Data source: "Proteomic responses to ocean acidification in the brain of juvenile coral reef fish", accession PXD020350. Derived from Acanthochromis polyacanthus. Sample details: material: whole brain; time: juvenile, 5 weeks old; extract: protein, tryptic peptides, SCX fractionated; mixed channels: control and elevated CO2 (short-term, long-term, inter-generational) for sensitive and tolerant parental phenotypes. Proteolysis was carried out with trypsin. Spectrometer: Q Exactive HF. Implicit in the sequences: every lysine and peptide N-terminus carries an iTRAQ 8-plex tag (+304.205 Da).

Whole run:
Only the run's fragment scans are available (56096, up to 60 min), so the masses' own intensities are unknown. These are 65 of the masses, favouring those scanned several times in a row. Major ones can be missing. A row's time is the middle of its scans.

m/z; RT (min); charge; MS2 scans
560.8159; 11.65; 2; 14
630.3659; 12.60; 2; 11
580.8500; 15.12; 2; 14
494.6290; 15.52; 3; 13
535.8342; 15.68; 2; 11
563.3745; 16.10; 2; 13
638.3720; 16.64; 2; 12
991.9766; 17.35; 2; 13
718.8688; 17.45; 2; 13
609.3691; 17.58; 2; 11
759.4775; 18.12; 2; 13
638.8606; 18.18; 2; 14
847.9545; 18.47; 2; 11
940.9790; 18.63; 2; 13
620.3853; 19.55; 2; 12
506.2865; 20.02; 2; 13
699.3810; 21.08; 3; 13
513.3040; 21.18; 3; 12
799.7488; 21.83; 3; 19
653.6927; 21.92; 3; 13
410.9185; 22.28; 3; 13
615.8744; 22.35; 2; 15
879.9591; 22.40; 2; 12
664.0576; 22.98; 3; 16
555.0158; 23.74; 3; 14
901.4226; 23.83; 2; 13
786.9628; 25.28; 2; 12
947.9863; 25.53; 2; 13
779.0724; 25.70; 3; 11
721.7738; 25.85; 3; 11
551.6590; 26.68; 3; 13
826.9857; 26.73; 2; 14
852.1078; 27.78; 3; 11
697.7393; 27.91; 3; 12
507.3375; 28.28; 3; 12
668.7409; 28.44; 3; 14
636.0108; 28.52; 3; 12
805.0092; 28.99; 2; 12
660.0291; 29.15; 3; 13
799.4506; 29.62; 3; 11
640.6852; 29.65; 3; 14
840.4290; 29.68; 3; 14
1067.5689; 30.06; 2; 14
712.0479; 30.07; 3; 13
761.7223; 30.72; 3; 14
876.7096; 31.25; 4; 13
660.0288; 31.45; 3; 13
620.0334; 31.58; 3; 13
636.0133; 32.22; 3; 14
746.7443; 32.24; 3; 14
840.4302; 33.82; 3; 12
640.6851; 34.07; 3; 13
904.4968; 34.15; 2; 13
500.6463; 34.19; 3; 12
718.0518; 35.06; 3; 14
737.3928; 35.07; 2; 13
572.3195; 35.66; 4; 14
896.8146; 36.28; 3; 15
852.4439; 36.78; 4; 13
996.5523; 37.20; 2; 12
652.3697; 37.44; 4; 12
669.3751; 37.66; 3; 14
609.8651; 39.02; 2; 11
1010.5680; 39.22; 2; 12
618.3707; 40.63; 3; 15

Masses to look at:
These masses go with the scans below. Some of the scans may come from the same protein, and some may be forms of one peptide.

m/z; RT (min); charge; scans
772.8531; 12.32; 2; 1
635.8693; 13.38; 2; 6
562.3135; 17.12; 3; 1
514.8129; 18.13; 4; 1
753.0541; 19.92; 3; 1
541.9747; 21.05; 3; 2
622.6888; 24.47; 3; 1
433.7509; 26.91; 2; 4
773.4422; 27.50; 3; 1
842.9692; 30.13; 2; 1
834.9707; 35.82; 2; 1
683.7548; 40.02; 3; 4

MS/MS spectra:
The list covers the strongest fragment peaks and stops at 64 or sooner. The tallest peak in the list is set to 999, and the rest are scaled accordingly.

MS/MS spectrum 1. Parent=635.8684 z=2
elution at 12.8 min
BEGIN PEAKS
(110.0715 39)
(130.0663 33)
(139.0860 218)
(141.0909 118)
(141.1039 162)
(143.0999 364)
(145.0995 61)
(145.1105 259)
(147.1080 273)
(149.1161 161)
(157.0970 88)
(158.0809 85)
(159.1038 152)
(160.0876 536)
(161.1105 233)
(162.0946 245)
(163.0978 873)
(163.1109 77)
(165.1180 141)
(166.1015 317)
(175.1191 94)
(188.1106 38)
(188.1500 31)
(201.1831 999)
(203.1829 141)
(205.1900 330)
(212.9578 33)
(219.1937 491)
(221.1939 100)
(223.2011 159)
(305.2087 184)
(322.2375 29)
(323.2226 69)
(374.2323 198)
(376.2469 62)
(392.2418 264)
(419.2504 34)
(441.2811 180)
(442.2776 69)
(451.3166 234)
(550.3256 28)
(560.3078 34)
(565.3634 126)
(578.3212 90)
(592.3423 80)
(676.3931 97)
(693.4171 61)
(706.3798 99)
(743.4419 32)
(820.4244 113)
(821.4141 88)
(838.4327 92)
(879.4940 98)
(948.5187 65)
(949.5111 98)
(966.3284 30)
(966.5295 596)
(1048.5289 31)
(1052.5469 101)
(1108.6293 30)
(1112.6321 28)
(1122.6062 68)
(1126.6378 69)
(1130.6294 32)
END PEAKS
First choice: unknown

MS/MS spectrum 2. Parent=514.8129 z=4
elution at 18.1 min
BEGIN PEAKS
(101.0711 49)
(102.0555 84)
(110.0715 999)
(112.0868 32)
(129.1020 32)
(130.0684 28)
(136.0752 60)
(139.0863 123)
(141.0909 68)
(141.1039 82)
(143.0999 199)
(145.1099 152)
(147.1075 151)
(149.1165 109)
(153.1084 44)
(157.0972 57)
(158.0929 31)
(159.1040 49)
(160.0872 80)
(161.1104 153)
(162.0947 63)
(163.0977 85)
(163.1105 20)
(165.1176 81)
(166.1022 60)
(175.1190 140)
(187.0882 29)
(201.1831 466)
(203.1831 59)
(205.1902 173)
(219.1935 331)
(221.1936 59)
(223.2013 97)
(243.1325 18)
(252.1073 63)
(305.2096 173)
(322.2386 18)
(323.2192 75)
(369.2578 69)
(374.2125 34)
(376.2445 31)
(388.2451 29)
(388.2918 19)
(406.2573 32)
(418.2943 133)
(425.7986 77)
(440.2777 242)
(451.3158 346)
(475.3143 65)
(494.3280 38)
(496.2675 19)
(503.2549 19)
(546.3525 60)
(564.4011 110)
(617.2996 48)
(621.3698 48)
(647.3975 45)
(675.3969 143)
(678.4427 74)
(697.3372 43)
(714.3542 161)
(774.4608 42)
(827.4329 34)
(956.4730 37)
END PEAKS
First choice: KIHIELPNEQAR
Reliability: 0.90
Other possibilities: n/a
From: 26S proteasome regulatory subunit 10B (A0A3Q1ETF2)
Fragment ions: 101.07 imm. Q, 102.06 imm. E, 110.07 imm. H, 112.09 imm. R-17, 158.09 y1-17, 175.12 y1, 305.21 cleaved tag, 369.26 b1^2+, 374.21 y3, 425.80 b2^2+, 494.33 b3^2+, 503.25 y4, 617.30 y5, 714.35 y6, 827.43 y7, 956.47 y8

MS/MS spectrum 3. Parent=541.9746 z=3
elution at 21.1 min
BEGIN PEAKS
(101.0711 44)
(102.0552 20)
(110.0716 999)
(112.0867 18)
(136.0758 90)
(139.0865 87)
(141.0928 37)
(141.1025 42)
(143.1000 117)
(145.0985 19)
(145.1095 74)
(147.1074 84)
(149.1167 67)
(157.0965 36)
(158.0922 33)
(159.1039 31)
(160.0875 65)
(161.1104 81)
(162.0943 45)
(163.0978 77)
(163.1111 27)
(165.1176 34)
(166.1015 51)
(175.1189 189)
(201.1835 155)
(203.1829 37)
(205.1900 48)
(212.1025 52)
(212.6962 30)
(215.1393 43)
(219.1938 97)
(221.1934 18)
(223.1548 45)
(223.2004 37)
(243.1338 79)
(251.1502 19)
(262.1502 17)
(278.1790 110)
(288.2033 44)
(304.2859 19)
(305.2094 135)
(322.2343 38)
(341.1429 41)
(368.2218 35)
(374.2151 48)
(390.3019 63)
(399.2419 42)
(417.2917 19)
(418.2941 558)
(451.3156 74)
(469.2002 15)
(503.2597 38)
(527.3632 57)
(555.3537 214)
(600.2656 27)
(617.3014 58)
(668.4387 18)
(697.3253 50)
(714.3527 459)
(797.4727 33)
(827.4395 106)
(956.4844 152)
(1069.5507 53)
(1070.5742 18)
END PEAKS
Compared with scan 2, the neutral mass is about 432.32 Da lighter. The peaks in common include scan 2's y1, y3, y4, y5, y6, y7 and y8.
First choice: IHIELPNEQAR
Reliability: 0.99
Other possibilities: n/a
From: 26S proteasome regulatory subunit 10B (A0A3Q1ETF2)
Fragment ions: 101.07 imm. Q, 102.06 imm. E, 110.07 imm. H, 112.09 imm. R-17, 158.09 y1-17, 175.12 y1, 212.10 int PN, 215.14 int IE-28, 223.15 int HI-28, 243.13 int IE, 251.15 int HI, 278.18 b2^2+, 341.14 int PNE, 374.22 y3, 390.30 a1, 399.24 b4^2+, 418.29 b1, 469.20 int PNEQ, 503.26 y4, 527.36 a2, 555.35 b2, 600.27 y5-17, 617.30 y5, 668.44 b3, 697.33 y6-17, 714.35 y6, 797.47 b4, 827.44 y7, 956.48 y8, 1069.55 y9

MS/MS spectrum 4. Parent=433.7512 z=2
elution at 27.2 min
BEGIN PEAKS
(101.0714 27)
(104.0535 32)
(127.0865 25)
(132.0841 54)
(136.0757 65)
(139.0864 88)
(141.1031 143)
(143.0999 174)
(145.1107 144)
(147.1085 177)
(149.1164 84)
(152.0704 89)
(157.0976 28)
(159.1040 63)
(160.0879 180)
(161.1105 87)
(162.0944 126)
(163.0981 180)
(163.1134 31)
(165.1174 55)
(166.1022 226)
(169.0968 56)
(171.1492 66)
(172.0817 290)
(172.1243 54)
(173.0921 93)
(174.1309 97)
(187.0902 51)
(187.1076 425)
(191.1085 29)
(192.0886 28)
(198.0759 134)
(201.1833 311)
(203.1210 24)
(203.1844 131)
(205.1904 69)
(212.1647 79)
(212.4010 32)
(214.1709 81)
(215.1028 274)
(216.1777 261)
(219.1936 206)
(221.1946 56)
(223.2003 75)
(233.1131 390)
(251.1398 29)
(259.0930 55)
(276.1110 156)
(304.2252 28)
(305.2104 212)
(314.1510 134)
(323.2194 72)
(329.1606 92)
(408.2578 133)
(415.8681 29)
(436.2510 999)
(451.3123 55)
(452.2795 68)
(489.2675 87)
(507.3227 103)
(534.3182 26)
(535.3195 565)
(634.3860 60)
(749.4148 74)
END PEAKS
First choice: no peptide assigned

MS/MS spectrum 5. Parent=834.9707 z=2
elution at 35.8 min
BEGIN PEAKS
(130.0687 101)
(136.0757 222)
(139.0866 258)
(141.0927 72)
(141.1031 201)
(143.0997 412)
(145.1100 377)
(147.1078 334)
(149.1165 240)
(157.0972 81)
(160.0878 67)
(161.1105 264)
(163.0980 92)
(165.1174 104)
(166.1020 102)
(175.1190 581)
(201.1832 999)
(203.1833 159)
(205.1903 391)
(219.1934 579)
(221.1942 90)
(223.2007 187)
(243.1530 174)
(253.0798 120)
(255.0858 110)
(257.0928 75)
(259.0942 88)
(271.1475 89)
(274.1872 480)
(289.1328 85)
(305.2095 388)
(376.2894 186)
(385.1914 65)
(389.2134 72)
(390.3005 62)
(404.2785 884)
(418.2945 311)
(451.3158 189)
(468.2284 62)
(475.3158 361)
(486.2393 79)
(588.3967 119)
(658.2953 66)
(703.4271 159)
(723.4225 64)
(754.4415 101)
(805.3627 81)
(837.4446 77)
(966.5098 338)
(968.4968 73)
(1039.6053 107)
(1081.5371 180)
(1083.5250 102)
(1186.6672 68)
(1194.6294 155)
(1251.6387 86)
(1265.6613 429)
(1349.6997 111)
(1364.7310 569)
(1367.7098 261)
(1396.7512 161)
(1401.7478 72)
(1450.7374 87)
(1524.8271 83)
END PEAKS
First choice: VALDMTTLTIMR
Reliability: 0.90
Other possibilities: n/a
From: 26S proteasome regulatory subunit 10B (A0A3Q1ETF2)
Fragment ions: 175.12 y1, 289.13 y2-17, 305.21 cleaved tag, 376.29 a1, 404.28 b1, 475.32 b2, 588.40 b3, 703.43 b4, 966.51 y8, 1081.54 y9, 1194.63 y10, 1265.66 y11

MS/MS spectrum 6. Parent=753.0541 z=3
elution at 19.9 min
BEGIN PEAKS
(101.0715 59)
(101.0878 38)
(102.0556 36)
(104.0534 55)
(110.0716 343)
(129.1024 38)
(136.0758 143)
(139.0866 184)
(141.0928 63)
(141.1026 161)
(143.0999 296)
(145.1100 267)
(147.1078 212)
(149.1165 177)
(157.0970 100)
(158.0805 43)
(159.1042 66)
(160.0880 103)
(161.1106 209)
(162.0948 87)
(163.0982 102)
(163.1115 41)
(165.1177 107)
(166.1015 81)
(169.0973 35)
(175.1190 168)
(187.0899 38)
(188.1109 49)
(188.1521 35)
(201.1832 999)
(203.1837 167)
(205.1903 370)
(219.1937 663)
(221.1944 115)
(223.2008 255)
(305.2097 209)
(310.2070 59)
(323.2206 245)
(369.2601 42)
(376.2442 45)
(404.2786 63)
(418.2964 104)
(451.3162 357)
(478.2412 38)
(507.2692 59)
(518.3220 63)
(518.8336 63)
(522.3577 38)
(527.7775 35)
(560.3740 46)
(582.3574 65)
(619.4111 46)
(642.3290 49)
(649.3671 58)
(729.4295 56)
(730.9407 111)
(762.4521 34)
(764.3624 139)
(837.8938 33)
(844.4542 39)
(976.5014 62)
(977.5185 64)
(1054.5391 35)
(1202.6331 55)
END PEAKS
First choice: SDREYVTQEDFMK isolated at M+1
Reliability: 0.90
Other possibilities: n/a
From: 26S proteasome regulatory subunit 10B (A0A3Q1ETF2)
Fragment ions: 101.07 imm. Q, 102.06 imm. E, 104.05 imm. M, 136.08 imm. Y, 305.21 cleaved tag, 451.32 y1, 478.24 b5^2+, 507.27 b2, 527.78 b6^2+, 582.36 y2, 642.33 b8^2+, 729.43 y3, 764.36 b10^2+, 837.89 b11^2+, 844.45 y4, 1054.54 b6

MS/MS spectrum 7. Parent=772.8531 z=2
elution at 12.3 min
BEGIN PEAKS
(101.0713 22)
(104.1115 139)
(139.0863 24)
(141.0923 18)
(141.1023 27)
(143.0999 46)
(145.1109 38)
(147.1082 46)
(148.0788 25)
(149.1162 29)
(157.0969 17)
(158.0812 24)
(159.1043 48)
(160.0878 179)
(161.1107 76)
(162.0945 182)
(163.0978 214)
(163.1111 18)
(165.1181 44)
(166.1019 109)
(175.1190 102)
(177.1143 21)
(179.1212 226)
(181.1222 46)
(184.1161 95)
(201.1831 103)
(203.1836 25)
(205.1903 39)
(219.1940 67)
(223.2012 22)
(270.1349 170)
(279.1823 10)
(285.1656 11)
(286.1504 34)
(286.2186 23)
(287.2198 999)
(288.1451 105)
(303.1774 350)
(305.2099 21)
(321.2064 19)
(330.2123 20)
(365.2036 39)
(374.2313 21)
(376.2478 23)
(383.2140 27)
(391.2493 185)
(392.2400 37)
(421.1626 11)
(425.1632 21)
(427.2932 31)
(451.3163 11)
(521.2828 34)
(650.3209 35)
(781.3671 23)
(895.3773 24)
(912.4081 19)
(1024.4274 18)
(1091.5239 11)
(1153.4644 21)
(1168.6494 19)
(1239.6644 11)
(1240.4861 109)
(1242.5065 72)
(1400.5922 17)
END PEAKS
First choice: SEEMMQSDQR
Reliability: 0.99
Other possibilities: n/a
From: AT-rich interactive domain 1Ab (A0A3Q1ETF3)
Fragment ions: 101.07 imm. Q, 175.12 y1, 285.17 y2-18, 286.15 y2-17, 303.18 y2, 305.21 cleaved tag, 392.24 b1, 521.28 b2, 650.32 b3, 781.37 b4, 895.38 y7, 912.41 b5, 1024.43 y8, 1153.46 y9, 1242.51 b8

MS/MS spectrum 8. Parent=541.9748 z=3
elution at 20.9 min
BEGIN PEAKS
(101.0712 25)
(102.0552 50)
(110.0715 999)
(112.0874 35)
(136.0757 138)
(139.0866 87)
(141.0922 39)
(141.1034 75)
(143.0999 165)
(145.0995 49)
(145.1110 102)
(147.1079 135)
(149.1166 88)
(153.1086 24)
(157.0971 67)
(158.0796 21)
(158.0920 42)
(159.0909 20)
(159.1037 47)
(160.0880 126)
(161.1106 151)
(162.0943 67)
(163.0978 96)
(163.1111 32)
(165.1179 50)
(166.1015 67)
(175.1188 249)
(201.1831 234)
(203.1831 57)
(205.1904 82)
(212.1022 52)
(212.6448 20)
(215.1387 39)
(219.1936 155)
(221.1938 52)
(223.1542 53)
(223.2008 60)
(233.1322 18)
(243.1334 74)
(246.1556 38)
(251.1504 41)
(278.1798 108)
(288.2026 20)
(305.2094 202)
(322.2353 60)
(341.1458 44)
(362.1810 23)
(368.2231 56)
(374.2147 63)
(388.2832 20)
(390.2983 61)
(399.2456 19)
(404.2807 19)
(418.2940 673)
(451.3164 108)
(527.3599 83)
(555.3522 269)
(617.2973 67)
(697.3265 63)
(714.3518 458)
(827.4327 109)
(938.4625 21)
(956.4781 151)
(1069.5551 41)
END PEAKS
Same precursor as scan 3 and at about the same time. The peaks in common include scan 3's b4^2+, y1, y3, y5, y6, y7, y8 and y9.
First choice: IHIELPNEQAR
Reliability: 0.99
Other possibilities: n/a
From: 26S proteasome regulatory subunit 10B (A0A3Q1ETF2)
Fragment ions: 101.07 imm. Q, 102.06 imm. E, 110.07 imm. H, 112.09 imm. R-17, 158.09 y1-17, 175.12 y1, 212.10 int PN, 215.14 int IE-28, 223.15 int HI-28, 243.13 int IE, 246.16 y2, 251.15 int HI, 278.18 b2^2+, 305.21 cleaved tag, 341.15 int PNE, 374.21 y3, 390.30 a1, 399.25 b4^2+, 418.29 b1, 527.36 a2, 555.35 b2, 617.30 y5, 697.33 y6-17, 714.35 y6, 827.43 y7, 938.46 y8-18, 956.48 y8, 1069.56 y9

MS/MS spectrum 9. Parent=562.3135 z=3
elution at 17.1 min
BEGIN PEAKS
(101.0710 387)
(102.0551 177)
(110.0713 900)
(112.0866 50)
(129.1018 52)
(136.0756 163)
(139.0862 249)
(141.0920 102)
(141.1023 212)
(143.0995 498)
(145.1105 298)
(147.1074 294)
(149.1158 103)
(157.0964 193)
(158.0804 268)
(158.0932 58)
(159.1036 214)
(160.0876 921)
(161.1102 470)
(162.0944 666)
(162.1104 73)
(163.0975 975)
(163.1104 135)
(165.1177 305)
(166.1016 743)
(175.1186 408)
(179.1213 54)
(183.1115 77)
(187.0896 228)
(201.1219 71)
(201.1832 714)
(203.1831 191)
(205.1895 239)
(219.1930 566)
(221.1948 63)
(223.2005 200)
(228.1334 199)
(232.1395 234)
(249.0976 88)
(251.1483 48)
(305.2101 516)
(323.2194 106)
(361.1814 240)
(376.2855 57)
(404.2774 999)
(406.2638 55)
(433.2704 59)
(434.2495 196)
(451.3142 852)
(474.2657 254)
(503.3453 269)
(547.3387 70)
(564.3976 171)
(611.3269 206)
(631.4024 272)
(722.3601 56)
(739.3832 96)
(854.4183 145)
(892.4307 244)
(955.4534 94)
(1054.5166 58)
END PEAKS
First choice: VVQVTDQHIEGR
Reliability: 0.99
Other possibilities: n/a
From: Upstream stimulatory factor 2 (A0A3Q1FQY1)
Fragment ions: 101.07 imm. Q, 102.06 imm. E, 110.07 imm. H, 112.09 imm. R-17, 158.09 y1-17, 175.12 y1, 232.14 y2, 305.21 cleaved tag, 361.18 y3, 376.29 a1, 404.28 b1, 474.27 y4, 503.35 b2, 611.33 y5, 631.40 b3, 722.36 y6-17, 739.38 y6, 854.42 y7, 955.45 y8, 1054.52 y9

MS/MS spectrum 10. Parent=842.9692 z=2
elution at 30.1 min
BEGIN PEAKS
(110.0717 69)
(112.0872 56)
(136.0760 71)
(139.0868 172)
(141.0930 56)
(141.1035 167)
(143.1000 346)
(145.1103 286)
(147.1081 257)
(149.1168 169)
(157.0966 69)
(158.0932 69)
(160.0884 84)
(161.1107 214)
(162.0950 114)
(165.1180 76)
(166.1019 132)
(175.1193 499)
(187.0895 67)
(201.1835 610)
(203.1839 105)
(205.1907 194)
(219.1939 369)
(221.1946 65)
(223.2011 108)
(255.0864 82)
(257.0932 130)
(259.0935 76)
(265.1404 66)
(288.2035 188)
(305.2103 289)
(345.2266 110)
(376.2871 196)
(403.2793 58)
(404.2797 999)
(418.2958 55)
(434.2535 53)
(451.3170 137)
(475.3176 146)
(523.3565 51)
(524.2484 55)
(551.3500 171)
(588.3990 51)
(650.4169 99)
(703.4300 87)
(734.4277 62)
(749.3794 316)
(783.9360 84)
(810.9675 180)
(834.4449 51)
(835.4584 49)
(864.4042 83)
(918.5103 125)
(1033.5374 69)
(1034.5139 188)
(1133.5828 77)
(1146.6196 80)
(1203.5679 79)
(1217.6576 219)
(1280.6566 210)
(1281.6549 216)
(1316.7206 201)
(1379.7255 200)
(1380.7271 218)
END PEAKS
Relative to scan 5, this peptide measures about 16.00 Da heavier. Shared peaks include that scan's b1, b2, b3, b4 and y1. Shifted by that mass: scan 5's y11 to 1281.65.
First choice: VALDM(+15.99)TTLTIMR
Reliability: 0.95
Other possibilities: n/a
From: 26S proteasome regulatory subunit 10B (A0A3Q1ETF2)
Fragment ions: 112.09 imm. R-17, 158.09 y1-17, 175.12 y1, 305.21 cleaved tag, 376.29 a1, 404.28 b1, 475.32 b2, 588.40 b3, 703.43 b4, 734.43 y6, 810.97 parent-64^2+, 834.44 parent-17^2+, 835.46 y7, 918.51 y8-64, 1033.54 y9-64, 1146.62 y10-64, 1217.66 y11-64, 1281.65 y11

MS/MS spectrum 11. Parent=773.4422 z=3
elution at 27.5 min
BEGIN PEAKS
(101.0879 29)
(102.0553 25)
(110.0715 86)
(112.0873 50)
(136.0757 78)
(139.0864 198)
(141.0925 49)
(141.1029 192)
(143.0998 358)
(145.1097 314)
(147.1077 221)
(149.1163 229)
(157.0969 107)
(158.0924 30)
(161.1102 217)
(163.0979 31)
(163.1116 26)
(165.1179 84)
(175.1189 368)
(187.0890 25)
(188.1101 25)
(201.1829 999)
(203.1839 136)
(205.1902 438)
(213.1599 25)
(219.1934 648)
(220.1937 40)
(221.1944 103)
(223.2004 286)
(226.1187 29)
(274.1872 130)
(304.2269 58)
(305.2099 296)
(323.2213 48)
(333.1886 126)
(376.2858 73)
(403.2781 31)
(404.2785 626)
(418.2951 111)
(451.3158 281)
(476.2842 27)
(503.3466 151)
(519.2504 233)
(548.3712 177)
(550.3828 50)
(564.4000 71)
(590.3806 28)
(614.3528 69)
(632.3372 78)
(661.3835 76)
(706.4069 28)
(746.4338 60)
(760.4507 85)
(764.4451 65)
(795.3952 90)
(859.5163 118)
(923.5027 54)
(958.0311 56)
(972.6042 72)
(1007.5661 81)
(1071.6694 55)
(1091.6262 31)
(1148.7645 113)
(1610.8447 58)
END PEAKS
First choice: VVSSSIVDKYIGESAR
Reliability: 0.99
Other possibilities: n/a
From: 26S proteasome regulatory subunit 10B (A0A3Q1ETF2)
Fragment ions: 102.06 imm. E, 112.09 imm. R-17, 136.08 imm. Y, 158.09 y1-17, 175.12 y1, 305.21 cleaved tag, 333.19 y3, 376.29 a1, 404.28 b1, 503.35 b2, 519.25 y5, 590.38 b3, 614.35 y8^2+, 632.34 y6, 746.43 b5-18, 764.45 b5, 795.40 y7, 859.52 b6-18, 958.03 y15^2+, 1091.63 b8

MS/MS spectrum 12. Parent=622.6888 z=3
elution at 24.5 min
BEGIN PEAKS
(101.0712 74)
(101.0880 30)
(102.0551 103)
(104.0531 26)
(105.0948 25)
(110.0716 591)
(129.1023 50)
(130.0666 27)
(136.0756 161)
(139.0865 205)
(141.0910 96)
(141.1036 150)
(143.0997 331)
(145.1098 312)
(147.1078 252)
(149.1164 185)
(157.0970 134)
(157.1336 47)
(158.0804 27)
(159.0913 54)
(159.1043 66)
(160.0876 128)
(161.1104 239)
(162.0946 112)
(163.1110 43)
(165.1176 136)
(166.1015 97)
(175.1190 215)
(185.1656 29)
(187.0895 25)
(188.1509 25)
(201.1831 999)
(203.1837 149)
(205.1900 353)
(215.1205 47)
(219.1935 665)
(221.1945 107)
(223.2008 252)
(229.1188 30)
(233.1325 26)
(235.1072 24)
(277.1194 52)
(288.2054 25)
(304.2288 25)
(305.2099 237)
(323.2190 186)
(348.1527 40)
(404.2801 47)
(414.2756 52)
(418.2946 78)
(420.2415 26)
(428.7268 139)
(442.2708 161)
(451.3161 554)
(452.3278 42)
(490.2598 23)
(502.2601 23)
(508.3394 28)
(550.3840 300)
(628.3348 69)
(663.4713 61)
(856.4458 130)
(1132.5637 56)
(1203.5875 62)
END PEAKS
First choice: HGEIDFEAIVK
Reliability: 0.99
Other possibilities: n/a
From: 26S proteasome regulatory subunit 10B (A0A3Q1ETF2)
Fragment ions: 102.06 imm. E, 110.07 imm. H, 305.21 cleaved tag, 348.15 int FEA, 414.28 a1, 428.73 b5^2+, 442.27 b1, 451.32 y1, 502.26 b6^2+, 550.38 y2, 628.33 b3, 663.47 y3, 856.45 b5, 1132.56 b7, 1203.59 b8

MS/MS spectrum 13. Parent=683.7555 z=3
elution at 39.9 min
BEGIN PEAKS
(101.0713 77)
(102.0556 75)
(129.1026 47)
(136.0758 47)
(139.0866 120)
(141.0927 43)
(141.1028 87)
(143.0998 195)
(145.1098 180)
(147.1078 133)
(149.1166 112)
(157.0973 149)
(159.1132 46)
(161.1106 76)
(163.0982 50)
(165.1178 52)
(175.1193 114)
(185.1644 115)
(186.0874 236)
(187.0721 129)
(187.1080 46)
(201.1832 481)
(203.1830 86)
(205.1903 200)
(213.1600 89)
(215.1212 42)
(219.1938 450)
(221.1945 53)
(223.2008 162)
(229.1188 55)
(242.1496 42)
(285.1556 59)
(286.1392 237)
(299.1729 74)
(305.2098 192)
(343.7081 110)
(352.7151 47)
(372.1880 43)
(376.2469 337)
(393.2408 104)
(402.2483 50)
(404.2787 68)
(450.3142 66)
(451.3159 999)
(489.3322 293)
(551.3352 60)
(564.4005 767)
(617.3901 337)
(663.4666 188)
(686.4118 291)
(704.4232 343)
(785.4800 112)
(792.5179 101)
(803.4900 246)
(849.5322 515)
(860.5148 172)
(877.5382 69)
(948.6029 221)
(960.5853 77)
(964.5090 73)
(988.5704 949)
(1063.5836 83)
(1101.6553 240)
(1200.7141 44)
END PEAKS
First choice: ALQSVGQIVGEVLK
Reliability: 0.99
Other possibilities: n/a
From: 26S proteasome regulatory subunit 10B (A0A3Q1ETF2)
Fragment ions: 101.07 imm. Q, 102.06 imm. E, 129.10 int VG-28, 157.10 int VG, 159.11 int SV-28, 185.16 int IV-28, 186.09 int GQ, 187.07 int GE, 187.11 int SV, 213.16 int IV, 229.12 int EV, 242.15 int LQ, 285.16 int VGQ, 286.14 int VGE, 299.17 int GQI, 305.21 cleaved tag, 372.19 int QSVG, 376.25 b1, 451.32 y1, 489.33 b2, 564.40 y2, 617.39 b3, 663.47 y3, 686.41 b4-18, 704.42 b4, 785.48 b5-18, 792.52 y4, 803.49 b5, 849.53 y5, 860.51 b6, 948.60 y6, 988.57 b7, 1101.66 b8, 1200.71 b9

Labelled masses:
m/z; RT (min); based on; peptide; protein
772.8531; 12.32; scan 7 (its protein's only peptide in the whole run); SEEMMQSDQR; AT-rich interactive domain 1Ab (A0A3Q1ETF3) (rests on one peptide)
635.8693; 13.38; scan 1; unknown; -
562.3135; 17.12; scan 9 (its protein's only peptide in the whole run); VVQVTDQHIEGR; Upstream stimulatory factor 2 (A0A3Q1FQY1) (rests on one peptide)
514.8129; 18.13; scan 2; KIHIELPNEQAR; 26S proteasome regulatory subunit 10B (A0A3Q1ETF2)
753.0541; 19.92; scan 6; SDREYVTQEDFMK isolated at M+1; 26S proteasome regulatory subunit 10B (A0A3Q1ETF2)
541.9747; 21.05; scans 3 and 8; IHIELPNEQAR; 26S proteasome regulatory subunit 10B (A0A3Q1ETF2)
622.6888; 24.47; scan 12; HGEIDFEAIVK; 26S proteasome regulatory subunit 10B (A0A3Q1ETF2)
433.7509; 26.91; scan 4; unknown; -
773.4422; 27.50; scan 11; VVSSSIVDKYIGESAR; 26S proteasome regulatory subunit 10B (A0A3Q1ETF2)
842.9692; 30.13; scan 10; VALDM(+15.99)TTLTIMR; 26S proteasome regulatory subunit 10B (A0A3Q1ETF2)
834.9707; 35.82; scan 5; VALDMTTLTIMR; 26S proteasome regulatory subunit 10B (A0A3Q1ETF2)
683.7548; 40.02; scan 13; ALQSVGQIVGEVLK; 26S proteasome regulatory subunit 10B (A0A3Q1ETF2)

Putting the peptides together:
- Scans 2, 3, 5, 6, 8, 10, 11, 12 and 13: 7 peptides of 26S proteasome regulatory subunit 10B (A0A3Q1ETF2). These scans cover residues 49-62, 98-109, 198-213, 298-309, 323-333 and 357-369 of its 389 residues.